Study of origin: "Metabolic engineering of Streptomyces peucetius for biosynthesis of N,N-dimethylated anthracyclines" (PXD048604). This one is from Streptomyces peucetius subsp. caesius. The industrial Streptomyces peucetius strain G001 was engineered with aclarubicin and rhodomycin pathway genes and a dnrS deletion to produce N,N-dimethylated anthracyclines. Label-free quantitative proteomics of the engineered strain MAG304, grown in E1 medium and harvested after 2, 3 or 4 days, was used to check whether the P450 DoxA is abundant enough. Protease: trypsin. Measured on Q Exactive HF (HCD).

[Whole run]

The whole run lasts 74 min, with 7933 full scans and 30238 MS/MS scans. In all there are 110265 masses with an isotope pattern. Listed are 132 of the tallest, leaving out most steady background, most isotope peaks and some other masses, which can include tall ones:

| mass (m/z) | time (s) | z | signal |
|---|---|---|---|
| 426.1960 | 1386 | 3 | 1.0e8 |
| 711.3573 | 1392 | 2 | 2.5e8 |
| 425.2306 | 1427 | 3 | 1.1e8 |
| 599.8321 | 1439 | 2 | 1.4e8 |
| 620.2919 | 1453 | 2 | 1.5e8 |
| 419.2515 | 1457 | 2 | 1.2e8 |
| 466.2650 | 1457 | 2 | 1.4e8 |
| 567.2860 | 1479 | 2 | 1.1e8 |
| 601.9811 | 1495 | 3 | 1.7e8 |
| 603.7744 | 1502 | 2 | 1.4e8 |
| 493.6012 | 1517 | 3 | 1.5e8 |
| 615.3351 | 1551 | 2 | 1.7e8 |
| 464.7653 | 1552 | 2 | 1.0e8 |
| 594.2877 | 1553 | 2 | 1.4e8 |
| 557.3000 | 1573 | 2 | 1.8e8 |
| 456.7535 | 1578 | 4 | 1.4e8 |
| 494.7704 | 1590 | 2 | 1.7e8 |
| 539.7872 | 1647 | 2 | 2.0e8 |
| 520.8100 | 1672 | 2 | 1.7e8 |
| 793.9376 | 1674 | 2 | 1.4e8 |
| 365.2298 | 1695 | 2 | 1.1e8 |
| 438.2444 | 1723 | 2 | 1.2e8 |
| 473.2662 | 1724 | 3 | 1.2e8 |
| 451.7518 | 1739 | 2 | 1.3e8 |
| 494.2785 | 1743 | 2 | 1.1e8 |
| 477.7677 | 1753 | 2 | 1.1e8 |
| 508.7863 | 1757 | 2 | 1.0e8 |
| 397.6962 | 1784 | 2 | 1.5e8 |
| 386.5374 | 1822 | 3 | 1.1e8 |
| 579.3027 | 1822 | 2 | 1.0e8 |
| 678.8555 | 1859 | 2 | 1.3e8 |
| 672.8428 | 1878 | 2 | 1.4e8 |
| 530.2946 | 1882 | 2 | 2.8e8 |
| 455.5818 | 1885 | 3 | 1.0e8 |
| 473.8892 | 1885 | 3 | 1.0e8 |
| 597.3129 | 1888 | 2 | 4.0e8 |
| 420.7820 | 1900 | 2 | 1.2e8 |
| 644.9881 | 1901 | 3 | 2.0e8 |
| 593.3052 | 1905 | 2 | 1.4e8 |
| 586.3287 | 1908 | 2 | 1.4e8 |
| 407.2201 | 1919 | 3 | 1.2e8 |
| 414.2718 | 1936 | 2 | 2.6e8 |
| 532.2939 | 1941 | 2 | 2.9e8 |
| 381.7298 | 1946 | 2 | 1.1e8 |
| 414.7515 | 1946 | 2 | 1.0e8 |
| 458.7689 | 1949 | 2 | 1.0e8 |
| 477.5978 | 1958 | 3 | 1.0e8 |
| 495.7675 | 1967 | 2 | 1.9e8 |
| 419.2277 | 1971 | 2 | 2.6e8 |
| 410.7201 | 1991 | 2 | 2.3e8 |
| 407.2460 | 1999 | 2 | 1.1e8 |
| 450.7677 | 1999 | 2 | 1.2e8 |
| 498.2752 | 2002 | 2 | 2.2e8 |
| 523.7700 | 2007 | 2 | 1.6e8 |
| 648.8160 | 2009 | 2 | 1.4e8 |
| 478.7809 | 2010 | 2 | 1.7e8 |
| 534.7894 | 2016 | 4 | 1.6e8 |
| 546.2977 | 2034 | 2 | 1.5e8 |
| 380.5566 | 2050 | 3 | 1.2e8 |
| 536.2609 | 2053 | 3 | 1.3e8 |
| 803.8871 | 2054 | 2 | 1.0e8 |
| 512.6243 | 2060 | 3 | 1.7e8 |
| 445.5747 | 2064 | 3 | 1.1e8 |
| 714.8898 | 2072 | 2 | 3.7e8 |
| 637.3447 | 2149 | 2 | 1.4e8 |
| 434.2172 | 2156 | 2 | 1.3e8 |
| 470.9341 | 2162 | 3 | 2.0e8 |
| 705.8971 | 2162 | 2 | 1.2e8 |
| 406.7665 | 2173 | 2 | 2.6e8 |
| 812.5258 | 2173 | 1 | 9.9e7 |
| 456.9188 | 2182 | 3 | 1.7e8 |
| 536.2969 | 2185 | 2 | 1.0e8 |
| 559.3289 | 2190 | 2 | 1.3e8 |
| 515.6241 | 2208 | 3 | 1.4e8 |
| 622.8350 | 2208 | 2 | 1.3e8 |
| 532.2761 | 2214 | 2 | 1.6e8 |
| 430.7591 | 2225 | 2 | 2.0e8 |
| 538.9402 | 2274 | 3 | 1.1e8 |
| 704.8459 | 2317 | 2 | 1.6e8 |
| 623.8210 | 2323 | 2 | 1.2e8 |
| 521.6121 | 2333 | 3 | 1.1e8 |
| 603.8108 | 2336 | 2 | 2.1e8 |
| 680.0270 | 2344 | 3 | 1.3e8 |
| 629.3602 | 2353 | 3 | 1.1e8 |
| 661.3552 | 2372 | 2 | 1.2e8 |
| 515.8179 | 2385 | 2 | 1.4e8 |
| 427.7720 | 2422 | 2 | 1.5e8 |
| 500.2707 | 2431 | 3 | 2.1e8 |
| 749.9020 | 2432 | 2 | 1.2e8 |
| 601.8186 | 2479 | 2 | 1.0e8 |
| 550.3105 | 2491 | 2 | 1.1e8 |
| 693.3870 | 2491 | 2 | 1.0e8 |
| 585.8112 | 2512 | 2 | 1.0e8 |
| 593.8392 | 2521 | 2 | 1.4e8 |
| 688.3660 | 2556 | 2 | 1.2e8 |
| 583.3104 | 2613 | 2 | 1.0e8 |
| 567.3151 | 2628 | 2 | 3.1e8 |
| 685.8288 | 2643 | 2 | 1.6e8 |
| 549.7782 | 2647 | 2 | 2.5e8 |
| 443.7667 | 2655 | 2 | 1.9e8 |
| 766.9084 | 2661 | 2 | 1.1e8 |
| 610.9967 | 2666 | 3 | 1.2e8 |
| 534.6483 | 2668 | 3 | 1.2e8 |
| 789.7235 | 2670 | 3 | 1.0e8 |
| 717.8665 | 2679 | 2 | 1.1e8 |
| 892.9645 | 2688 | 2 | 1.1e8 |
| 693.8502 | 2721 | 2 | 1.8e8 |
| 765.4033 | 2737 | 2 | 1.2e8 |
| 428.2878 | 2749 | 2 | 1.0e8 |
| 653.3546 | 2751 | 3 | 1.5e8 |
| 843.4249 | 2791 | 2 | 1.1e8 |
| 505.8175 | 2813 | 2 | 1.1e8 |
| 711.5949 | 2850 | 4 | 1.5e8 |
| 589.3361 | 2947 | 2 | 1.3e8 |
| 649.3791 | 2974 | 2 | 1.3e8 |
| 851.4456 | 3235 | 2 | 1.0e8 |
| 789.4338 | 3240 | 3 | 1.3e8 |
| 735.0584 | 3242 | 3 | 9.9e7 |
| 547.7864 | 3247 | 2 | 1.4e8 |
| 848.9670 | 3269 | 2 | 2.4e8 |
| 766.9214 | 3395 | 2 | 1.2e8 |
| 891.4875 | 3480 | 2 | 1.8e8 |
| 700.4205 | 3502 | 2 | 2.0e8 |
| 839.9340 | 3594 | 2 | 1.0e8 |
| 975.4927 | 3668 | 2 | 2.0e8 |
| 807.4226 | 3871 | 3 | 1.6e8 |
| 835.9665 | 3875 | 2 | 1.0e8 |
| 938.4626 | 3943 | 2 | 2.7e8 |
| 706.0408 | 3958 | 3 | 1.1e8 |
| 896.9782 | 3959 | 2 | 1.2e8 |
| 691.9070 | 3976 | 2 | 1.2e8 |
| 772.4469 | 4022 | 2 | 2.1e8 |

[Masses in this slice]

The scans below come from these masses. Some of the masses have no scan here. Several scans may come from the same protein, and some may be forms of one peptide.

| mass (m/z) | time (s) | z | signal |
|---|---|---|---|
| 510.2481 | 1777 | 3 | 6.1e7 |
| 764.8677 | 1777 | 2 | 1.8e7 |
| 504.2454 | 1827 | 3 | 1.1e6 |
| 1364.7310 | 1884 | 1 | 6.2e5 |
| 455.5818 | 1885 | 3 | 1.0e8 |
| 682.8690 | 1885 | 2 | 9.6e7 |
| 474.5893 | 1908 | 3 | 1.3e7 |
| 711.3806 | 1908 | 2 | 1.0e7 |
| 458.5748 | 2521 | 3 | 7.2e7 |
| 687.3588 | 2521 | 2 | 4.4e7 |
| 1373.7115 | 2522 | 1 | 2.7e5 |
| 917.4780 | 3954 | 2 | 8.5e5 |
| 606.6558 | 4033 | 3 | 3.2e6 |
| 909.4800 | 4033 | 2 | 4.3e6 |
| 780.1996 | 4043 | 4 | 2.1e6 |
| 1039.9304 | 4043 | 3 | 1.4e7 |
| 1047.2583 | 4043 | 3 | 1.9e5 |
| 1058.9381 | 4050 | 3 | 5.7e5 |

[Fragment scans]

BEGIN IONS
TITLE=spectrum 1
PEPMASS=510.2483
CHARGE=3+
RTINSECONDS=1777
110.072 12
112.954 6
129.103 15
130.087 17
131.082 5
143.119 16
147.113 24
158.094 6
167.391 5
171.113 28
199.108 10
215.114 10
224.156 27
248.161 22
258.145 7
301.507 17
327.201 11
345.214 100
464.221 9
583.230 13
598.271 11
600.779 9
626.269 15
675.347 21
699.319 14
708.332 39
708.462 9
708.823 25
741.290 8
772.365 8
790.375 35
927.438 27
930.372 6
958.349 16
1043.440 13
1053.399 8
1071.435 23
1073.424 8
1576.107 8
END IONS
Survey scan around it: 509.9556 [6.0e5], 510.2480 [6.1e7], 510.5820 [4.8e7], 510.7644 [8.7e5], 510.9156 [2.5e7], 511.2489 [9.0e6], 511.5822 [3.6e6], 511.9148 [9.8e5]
Assignments: 147.11 -> y1 +K; 248.16 -> y2 +T; 345.21 -> y3 +P; 675.35 -> y6 +GC[Carbamidomethyl]I; 790.38 -> y7 +N[Deamidated]; 927.44 -> y8 +H; 464.22 -> y8²⁺; 600.78 -> y10²⁺ +C[Carbamidomethyl]L; 708.33 -> y13²⁺ +GGT; 171.11 -> b2 +LG; 1071.44 -> b10; 129.10 -> y1-H2O; 130.09 -> y1-NH3; 327.20 -> y3-H2O; 772.37 -> y7-H2O; 699.32 -> y13-H2O²⁺; 143.12 -> a2; 1043.44 -> a10; 199.11 -> internal PT; 110.07 -> imm. H
Likeliest peptide: LGGTC[Carbamidomethyl]LHN[Deamidated]GC[Carbamidomethyl]IPTK (99%)
Protein: Dihydrolipoyl dehydrogenase (lpdA, A0ABY6I409)

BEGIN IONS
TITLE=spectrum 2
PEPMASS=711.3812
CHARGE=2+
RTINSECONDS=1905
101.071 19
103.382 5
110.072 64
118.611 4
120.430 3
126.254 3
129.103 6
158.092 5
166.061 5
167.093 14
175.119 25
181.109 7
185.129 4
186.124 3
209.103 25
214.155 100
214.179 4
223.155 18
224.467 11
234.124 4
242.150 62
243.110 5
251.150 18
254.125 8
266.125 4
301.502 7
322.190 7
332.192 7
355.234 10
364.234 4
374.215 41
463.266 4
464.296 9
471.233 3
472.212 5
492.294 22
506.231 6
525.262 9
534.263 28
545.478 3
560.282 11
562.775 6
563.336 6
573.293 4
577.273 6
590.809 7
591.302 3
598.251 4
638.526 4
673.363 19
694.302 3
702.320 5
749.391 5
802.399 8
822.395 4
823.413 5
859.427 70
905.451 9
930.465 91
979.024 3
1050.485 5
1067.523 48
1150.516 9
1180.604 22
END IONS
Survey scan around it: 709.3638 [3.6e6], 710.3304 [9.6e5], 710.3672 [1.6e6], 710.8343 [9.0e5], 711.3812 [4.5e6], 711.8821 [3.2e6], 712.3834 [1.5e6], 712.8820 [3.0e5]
Assignments: 175.12 -> y1 +R; 374.22 -> y3 +QA; 560.28 -> y5 +AD; 673.36 -> y6 +I; 802.40 -> y7 +E; 859.43 -> y8 +G; 930.47 -> y9 +A; 1067.52 -> y10 +H; 534.26 -> y10²⁺; 1180.60 -> y11 +L; 590.81 -> y11²⁺; 242.15 -> b2 +[Carbamidomethyl]-AL; 355.23 -> b3 +L; 492.29 -> b4 +H; 563.34 -> b5 +A; 749.39 -> b7 +GE; 158.09 -> y1-NH3; 471.23 -> y4-H2O; 472.21 -> y4-NH3; 525.26 -> y10-H2O²⁺; 101.07 -> a1; 214.16 -> a2; 464.30 -> a4; 181.11 -> internal HA-CO; 185.13 -> internal IA; 209.10 -> internal HA; 223.16 -> internal LH-CO; 251.15 -> internal LH; 266.13 -> internal HAG; 322.19 -> internal LHA; 364.23 -> internal LLH; 110.07 -> imm. H
Likeliest peptide: [Carbamidomethyl]-ALLHAGEIADQAR (70%)
Protein: Dihydrolipoyl dehydrogenase (lpdA, A0ABY6I409), if the peptide is right

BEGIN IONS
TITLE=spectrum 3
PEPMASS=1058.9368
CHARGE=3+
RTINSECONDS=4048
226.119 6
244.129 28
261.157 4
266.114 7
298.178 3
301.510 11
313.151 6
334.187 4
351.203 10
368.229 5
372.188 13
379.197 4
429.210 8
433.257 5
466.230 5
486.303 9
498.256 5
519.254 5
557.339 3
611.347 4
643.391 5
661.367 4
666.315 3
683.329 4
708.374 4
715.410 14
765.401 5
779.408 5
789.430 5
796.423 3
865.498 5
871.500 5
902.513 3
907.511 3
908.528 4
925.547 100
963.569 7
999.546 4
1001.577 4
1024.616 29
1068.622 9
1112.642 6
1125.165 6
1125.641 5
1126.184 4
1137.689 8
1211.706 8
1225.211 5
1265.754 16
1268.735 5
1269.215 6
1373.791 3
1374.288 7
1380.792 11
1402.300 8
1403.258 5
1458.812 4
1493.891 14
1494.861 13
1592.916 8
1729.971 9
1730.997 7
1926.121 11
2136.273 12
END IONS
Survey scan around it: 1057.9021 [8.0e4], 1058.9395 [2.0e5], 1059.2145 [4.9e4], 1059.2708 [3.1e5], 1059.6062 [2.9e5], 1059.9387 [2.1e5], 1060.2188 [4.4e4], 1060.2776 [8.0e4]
Assignments: 486.30 -> y4; 557.34 -> y5 +A; 715.41 -> y7 +GT; 925.55 -> y9 +PI; 1024.62 -> y10 +V; 1137.69 -> y11 +I; 1265.75 -> y12 +Q; 1380.79 -> y13 +D; 1493.89 -> y14 +L; 1592.92 -> y15 +V; 1729.97 -> y16 +H; 865.50 -> y16²⁺; 1926.12 -> y18 +PV; 963.57 -> y18²⁺; 2136.27 -> y20 +PL; 1068.62 -> y20²⁺; 1125.17 -> y21²⁺ +L; 1225.21 -> y23²⁺ +AE; 1268.74 -> y24²⁺ +S; 1373.79 -> y26²⁺ +PL; 1402.30 -> y27²⁺ +G; 244.13 -> b2 +[Carbamidomethyl]-SV; 372.19 -> b3 +Q; 429.21 -> b4 +G; 1125.64 -> b21²⁺; 908.53 -> y9-NH3; 226.12 -> b2-H2O; 708.37 -> b7-H2O; 779.41 -> b8-H2O; 298.18 -> internal PLS; 334.19 -> internal PVH; 433.26 -> internal PVHV; 498.26 -> internal PLSAE; 643.39 -> internal PLPVHV; 661.37 -> internal PVHVLD; 1374.29 -> y26²⁺ M+1
Likeliest peptide: [Carbamidomethyl]-SVQGPLSAELPLPVHVLDQIVPIGTAPLTR (70%)

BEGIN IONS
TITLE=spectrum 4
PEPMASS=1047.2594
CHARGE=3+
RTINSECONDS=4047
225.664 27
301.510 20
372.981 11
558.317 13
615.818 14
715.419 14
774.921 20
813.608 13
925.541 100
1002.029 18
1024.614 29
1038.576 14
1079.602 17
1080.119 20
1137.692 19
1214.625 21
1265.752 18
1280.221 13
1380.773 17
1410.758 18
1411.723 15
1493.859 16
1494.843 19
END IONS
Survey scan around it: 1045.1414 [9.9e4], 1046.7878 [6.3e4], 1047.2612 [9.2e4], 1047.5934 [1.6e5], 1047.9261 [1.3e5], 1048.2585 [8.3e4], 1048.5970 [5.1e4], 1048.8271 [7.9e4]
Assignments: 715.42 -> y7; 925.54 -> y9 +PI; 1024.61 -> y10 +V; 1137.69 -> y11 +I; 1265.75 -> y12 +Q; 1380.77 -> y13 +D; 1493.86 -> y14 +L; 1214.63 -> b12; 1410.76 -> b14 +PV; 1002.03 -> b19²⁺
Likeliest peptide: SVQGPLSAELPLPVHVLDQIVPIGTAPLTR + a sodium ion in place of a proton (+21.982 Da) (site open) (40%)

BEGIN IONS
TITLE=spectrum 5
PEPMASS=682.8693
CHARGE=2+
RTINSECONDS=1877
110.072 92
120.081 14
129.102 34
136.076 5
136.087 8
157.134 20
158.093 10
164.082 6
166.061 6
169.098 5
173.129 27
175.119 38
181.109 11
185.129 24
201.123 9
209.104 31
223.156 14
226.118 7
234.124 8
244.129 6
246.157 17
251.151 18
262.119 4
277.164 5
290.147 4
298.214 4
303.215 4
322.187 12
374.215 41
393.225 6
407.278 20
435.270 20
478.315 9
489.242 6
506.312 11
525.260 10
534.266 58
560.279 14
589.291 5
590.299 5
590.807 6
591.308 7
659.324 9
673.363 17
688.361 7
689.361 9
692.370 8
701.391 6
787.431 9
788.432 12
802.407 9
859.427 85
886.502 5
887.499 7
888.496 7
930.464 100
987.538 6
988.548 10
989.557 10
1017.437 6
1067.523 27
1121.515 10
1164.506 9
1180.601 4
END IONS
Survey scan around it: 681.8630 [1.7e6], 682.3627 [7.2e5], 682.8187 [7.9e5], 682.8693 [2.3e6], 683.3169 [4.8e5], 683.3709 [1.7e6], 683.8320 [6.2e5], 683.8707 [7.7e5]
Assignments: 175.12 -> y1 +R; 246.16 -> y2 +A; 374.22 -> y3 +Q; 489.24 -> y4 +D; 560.28 -> y5 +A; 673.36 -> y6 +I; 802.41 -> y7 +E; 859.43 -> y8 +G; 930.46 -> y9 +A; 1067.52 -> y10 +H; 534.27 -> y10²⁺; 1180.60 -> y11 +L; 590.81 -> y11²⁺; 185.13 -> b2 +AL; 298.21 -> b3 +L; 435.27 -> b4 +H; 506.31 -> b5 +A; 692.37 -> b7 +GE; 158.09 -> y1-NH3; 525.26 -> y10-H2O²⁺; 157.13 -> a2; 407.28 -> a4; 478.32 -> a5; 181.11 -> internal HA-CO; 209.10 -> internal HA; 223.16 -> internal LH-CO; 251.15 -> internal LH; 110.07 -> imm. H; 591.31 -> y11²⁺ M+1
Likeliest peptide: ALLHAGEIADQAR (99%)
Protein: Dihydrolipoyl dehydrogenase (lpdA, A0ABY6I409)
Likely co-fragmented peptide: TVFNEDHEAFR (2+), giving 201.12 -> b2; 322.19 -> y2; 393.23 -> y3; 659.32 -> y5; 1017.44 -> y8; 1164.51 -> y9

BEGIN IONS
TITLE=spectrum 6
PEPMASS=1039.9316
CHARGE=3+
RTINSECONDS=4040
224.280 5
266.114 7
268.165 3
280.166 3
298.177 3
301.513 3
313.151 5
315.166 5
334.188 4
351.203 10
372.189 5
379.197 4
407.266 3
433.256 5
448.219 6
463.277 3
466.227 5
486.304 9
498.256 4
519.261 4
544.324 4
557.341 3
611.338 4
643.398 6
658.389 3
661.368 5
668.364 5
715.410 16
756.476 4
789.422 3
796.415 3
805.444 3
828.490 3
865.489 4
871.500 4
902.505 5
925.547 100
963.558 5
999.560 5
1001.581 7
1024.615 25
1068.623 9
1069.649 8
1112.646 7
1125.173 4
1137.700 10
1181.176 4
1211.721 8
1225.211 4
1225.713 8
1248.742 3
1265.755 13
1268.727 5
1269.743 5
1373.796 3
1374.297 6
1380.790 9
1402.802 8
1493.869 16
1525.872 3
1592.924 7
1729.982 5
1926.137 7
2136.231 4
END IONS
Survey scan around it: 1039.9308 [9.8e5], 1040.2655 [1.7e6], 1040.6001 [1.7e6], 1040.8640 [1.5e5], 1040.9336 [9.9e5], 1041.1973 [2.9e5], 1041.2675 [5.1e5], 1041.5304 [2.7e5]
Assignments: 486.30 -> y4; 557.34 -> y5 +A; 658.39 -> y6 +T; 715.41 -> y7 +G; 828.49 -> y8 +I; 925.55 -> y9 +P; 463.28 -> y9²⁺; 1024.62 -> y10 +V; 1137.70 -> y11 +I; 1265.76 -> y12 +Q; 1380.79 -> y13 +D; 1493.87 -> y14 +L; 1592.92 -> y15 +V; 1729.98 -> y16 +H; 1926.14 -> y18 +PV; 963.56 -> y18²⁺; 2136.23 -> y20 +PL; 1068.62 -> y20²⁺; 1125.17 -> y21²⁺ +L; 1225.21 -> y23²⁺ +AE; 1268.73 -> y24²⁺ +S; 1373.80 -> y26²⁺ +PL; 315.17 -> b3 +SVQ; 372.19 -> b4 +G; 1248.74 -> y12-NH3; 1181.18 -> y22-NH3²⁺; 268.17 -> internal GPL; 280.17 -> internal PLS-H2O; 298.18 -> internal PLS; 334.19 -> internal PVH; 407.27 -> internal PLPV; 433.26 -> internal PVHV; 498.26 -> internal PLSAE; 544.32 -> internal PLPVH; 611.34 -> internal PLSAEL; 661.37 -> internal PVHVLD; 1225.71 -> y23²⁺ M+1; 1374.30 -> y26²⁺ M+1
Likeliest peptide: SVQGPLSAELPLPVHVLDQIVPIGTAPLTR (99%)

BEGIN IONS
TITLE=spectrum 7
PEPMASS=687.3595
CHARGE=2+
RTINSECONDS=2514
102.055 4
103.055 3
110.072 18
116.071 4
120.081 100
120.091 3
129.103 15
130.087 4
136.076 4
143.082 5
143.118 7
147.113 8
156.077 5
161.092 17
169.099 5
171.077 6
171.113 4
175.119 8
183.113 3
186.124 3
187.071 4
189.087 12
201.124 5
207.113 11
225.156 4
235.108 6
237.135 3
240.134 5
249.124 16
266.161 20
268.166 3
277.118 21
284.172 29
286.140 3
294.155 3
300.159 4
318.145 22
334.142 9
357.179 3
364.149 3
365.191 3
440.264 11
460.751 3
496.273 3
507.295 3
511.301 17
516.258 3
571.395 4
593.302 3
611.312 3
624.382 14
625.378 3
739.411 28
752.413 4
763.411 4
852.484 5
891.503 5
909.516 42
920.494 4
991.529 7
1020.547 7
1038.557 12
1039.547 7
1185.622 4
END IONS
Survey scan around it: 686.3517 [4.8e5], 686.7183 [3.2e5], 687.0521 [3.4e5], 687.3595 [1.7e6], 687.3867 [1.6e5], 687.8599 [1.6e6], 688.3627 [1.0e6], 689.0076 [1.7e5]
Assignments: 147.11 -> y1 +K; 284.17 -> y2 +H; 440.26 -> y4 +GV; 511.30 -> y5 +A; 624.38 -> y6 +I; 739.41 -> y7 +D; 852.48 -> y8 +I; 909.52 -> y9 +G; 1038.56 -> y10 +E; 1185.62 -> y11 +F; 189.09 -> b2 +TS; 129.10 -> y1-H2O; 130.09 -> y1-NH3; 266.16 -> y2-H2O; 891.50 -> y9-H2O; 1020.55 -> y10-H2O; 171.08 -> b2-H2O; 318.15 -> b3-H2O; 161.09 -> a2; 143.12 -> internal GI-CO; 171.11 -> internal GI; 187.07 -> internal EG; 207.11 -> internal SF-CO; 235.11 -> internal SF; 237.14 -> internal VH; 249.12 -> internal FE-CO; 277.12 -> internal FE; 286.14 -> internal GID; 294.16 -> internal GVH; 334.14 -> internal FEG; 357.18 -> internal DIAG; 364.15 -> internal SFE; 365.19 -> internal AGVH; 102.06 -> imm. E; 110.07 -> imm. H; 120.08 -> imm. F
Likeliest peptide: TSFEGIDIAGVHK (99%)
Protein: Dihydrolipoyl dehydrogenase (lpdA, A0ABY6I409)

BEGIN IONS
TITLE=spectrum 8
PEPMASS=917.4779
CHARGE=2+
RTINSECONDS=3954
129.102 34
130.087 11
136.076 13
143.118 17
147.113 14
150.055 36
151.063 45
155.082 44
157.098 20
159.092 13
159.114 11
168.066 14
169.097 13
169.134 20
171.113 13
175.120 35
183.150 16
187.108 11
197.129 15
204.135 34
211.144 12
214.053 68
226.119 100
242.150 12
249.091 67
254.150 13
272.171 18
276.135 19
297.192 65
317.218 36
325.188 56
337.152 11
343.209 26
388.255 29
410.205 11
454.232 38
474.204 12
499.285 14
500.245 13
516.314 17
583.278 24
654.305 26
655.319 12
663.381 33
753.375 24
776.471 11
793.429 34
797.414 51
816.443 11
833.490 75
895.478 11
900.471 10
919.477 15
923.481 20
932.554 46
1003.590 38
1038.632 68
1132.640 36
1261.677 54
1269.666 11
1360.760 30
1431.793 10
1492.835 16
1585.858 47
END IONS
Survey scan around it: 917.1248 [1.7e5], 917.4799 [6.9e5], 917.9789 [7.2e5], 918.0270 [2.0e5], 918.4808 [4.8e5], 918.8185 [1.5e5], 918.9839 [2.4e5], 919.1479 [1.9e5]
Assignments: 147.11 -> y1 +K; 204.14 -> y2 +G; 317.22 -> y3 +L; 388.26 -> y4 +A; 516.31 -> y5 +Q; 663.38 -> y6 +F; 776.47 -> y7 +L; 833.49 -> y8 +G; 932.55 -> y9 +V; 1003.59 -> y10 +A; 1132.64 -> y11 +E; 1261.68 -> y12 +E; 1360.76 -> y13 +V; 1431.79 -> y14 +A; 1585.86 -> y16 +PG; 793.43 -> y16²⁺; 249.09 -> b2 +TM[Oxidation]; 474.20 -> b5 +PGA; 129.10 -> y1-H2O; 130.09 -> y1-NH3; 187.11 -> y2-NH3; 499.29 -> y5-NH3; 410.21 -> b5-CH4SO; 226.12 -> internal PGA; 242.15 -> internal ALG; 325.19 -> internal PGAV; 454.23 -> internal PGAVE
Likeliest peptide: TM[Oxidation]PGAVEEAVGLFQALGK (99%)

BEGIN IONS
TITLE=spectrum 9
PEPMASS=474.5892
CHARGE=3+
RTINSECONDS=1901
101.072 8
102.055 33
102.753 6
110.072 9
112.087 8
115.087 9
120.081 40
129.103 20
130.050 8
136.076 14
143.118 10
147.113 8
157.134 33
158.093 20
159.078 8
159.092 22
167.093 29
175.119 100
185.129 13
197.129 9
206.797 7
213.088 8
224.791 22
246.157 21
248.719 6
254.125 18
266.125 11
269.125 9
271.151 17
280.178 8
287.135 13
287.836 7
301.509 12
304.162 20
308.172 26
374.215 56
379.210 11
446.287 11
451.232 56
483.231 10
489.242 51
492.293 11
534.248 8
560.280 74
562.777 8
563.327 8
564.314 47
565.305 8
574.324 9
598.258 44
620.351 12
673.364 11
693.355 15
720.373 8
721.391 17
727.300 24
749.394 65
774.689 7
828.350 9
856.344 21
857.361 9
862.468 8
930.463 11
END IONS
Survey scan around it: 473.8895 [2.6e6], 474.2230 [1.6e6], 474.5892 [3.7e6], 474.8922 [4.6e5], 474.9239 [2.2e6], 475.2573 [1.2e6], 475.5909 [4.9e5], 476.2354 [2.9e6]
Against scan 5, this peptide measures about 57.02 Da heavier. The peaks in common include scan 5's b2, y1, y2, y3, y4, y5, y6 and y9. Shifted by that mass, divided by the ion's charge: that scan's b4 to 492.29, b5 to 563.33, b7 to 749.39, y10²⁺ to 562.78.
Assignments: 175.12 -> y1 +R; 246.16 -> y2 +A; 374.22 -> y3 +Q; 489.24 -> y4 +D; 560.28 -> y5 +A; 673.36 -> y6 +I; 930.46 -> y9 +AGE; 562.78 -> y10²⁺ +H[Carbamidomethyl]; 185.13 -> b2 +AL; 492.29 -> b4 +LH[Carbamidomethyl]; 563.33 -> b5 +A; 620.35 -> b6 +G; 749.39 -> b7 +E; 158.09 -> y1-NH3; 157.13 -> a2; 266.13 -> internal H[Carbamidomethyl]A; 280.18 -> internal LH[Carbamidomethyl]-CO; 308.17 -> internal LH[Carbamidomethyl]; 379.21 -> internal LH[Carbamidomethyl]A; 101.07 -> imm. Q; 102.06 -> imm. E; 110.07 -> imm. H; 112.09 -> imm. R-NH3
Likeliest peptide: ALLH[Carbamidomethyl]AGEIADQAR (90%)
Protein: Dihydrolipoyl dehydrogenase (lpdA, A0ABY6I409)

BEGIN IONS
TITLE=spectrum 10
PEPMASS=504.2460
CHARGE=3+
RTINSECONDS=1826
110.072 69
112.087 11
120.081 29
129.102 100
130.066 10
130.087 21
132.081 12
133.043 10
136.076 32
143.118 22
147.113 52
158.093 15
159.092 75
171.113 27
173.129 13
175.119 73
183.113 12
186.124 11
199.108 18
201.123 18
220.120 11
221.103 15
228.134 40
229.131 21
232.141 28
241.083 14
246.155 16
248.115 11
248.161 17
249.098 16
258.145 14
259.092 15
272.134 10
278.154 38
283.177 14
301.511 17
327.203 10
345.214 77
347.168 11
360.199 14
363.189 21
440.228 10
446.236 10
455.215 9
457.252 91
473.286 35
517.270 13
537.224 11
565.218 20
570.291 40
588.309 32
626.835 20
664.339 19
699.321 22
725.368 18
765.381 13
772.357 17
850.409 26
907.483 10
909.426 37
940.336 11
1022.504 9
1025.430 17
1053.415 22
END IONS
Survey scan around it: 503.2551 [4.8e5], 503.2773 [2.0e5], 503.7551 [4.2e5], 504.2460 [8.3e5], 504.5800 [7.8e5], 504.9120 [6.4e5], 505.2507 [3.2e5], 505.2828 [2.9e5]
Relative to scan 1, the neutral mass is about 18.01 Da lighter. Recurring here: that scan's b2, y1, y2 and y3. Shifted by that mass, divided by the ion's charge: scan 1's b10 to 1053.42, y7 to 772.36, y8 to 909.43, y8²⁺ to 455.22, y13²⁺ to 699.32.
Assignments: 147.11 -> y1 +K; 248.16 -> y2 +T; 345.21 -> y3 +P; 772.36 -> y7; 909.43 -> y8 +H; 455.22 -> y8²⁺; 1022.50 -> y9 +L; 699.32 -> y13²⁺; 171.11 -> b2 +LG; 228.13 -> b3 +G; 1053.42 -> b10; 129.10 -> y1-H2O; 130.09 -> y1-NH3; 327.20 -> y3-H2O; 143.12 -> a2; 1025.43 -> a10; 110.07 -> imm. H; 133.04 -> imm. C(cam)
Likeliest peptide: LGGTC[Carbamidomethyl]LHN[Ammonia-loss]GC[Carbamidomethyl]IPTK (70%)
Protein: Dihydrolipoyl dehydrogenase (lpdA, A0ABY6I409), if the peptide is right

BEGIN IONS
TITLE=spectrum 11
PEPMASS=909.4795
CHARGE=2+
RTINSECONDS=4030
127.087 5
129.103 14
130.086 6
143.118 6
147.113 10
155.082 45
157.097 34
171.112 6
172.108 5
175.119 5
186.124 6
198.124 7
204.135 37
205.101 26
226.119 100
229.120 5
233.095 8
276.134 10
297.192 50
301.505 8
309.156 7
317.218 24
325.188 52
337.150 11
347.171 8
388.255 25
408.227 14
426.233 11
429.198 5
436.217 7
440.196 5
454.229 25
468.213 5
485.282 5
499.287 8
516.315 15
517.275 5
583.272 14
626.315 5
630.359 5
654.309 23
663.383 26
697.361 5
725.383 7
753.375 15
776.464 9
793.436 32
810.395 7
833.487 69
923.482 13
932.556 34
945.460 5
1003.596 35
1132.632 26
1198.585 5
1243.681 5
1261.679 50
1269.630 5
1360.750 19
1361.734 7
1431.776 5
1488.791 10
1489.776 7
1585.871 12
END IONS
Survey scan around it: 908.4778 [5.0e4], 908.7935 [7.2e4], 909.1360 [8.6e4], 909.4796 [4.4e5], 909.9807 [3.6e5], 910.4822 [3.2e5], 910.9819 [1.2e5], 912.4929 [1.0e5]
Relative to scan 8, the neutral mass is about 16.00 Da lighter. Shared peaks include that scan's y9, y10, y11, y12, y13, y14, y16 and y16²⁺. Moved by the same mass: that scan's b2 to 233.10.
Assignments: 147.11 -> y1 +K; 204.14 -> y2 +G; 317.22 -> y3 +L; 388.26 -> y4 +A; 516.32 -> y5 +Q; 663.38 -> y6 +F; 776.46 -> y7 +L; 833.49 -> y8 +G; 932.56 -> y9 +V; 1003.60 -> y10 +A; 1132.63 -> y11 +E; 1261.68 -> y12 +E; 1360.75 -> y13 +V; 1431.78 -> y14 +A; 1488.79 -> y15 +G; 1585.87 -> y16 +P; 793.44 -> y16²⁺; 233.10 -> b2 +TM; 129.10 -> y1-H2O; 130.09 -> y1-NH3; 186.12 -> y2-H2O; 499.29 -> y5-NH3; 1243.68 -> y12-H2O; 440.20 -> b5-H2O; 205.10 -> a2; 127.09 -> internal PG-CO; 143.12 -> internal AV-CO; 155.08 -> internal PG; 157.10 -> internal VG; 171.11 -> internal AV; 226.12 -> internal PGA; 229.12 -> internal VE; 276.13 -> internal FQ; 325.19 -> internal PGAV; 347.17 -> internal FQA; 429.20 -> internal AVEE; 454.23 -> internal PGAVE; 583.27 -> internal PGAVEE
Likeliest peptide: TMPGAVEEAVGLFQALGK (99%)

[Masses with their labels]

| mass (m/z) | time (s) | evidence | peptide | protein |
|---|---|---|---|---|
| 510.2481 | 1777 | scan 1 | LGGTC[Carbamidomethyl]LHN[Deamidated]GC[Carbamidomethyl]IPTK | lpdA |
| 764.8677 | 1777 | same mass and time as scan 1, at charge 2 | LGGTC[Carbamidomethyl]LHN[Deamidated]GC[Carbamidomethyl]IPTK | lpdA |
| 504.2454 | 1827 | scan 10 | LGGTC[Carbamidomethyl]LHN[Ammonia-loss]GC[Carbamidomethyl]IPTK (uncertain) | lpdA, if the peptide is right |
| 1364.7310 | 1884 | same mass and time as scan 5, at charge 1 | ALLHAGEIADQAR | lpdA |
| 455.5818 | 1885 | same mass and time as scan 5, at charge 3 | ALLHAGEIADQAR | lpdA |
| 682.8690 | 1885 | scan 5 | ALLHAGEIADQAR | lpdA |
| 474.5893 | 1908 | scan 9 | ALLH[Carbamidomethyl]AGEIADQAR | lpdA |
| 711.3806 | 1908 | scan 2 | [Carbamidomethyl]-ALLHAGEIADQAR (uncertain) | lpdA, if the peptide is right |
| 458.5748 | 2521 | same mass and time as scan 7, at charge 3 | TSFEGIDIAGVHK | lpdA |
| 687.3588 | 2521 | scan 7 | TSFEGIDIAGVHK | lpdA |
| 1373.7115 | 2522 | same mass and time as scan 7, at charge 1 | TSFEGIDIAGVHK | lpdA |
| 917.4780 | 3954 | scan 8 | TM[Oxidation]PGAVEEAVGLFQALGK | - |
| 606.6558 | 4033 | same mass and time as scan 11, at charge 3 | TMPGAVEEAVGLFQALGK | - |
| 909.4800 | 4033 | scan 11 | TMPGAVEEAVGLFQALGK | - |
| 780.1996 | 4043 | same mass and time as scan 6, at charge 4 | SVQGPLSAELPLPVHVLDQIVPIGTAPLTR | - |
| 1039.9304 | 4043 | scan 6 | SVQGPLSAELPLPVHVLDQIVPIGTAPLTR | - |
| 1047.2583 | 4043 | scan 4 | SVQGPLSAELPLPVHVLDQIVPIGTAPLTR with a sodium ion in place of a proton (+21.982 Da); the site is not settled (only a guess) | - |
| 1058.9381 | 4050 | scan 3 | [Carbamidomethyl]-SVQGPLSAELPLPVHVLDQIVPIGTAPLTR (uncertain) | - |

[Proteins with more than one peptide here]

- Scans 1, 5, 7 and 9: 3 peptides of Dihydrolipoyl dehydrogenase (lpdA, A0ABY6I409). These scans cover residues 42-68 and 77-89 of its 462 residues. Scans 2 and 10 may belong here too.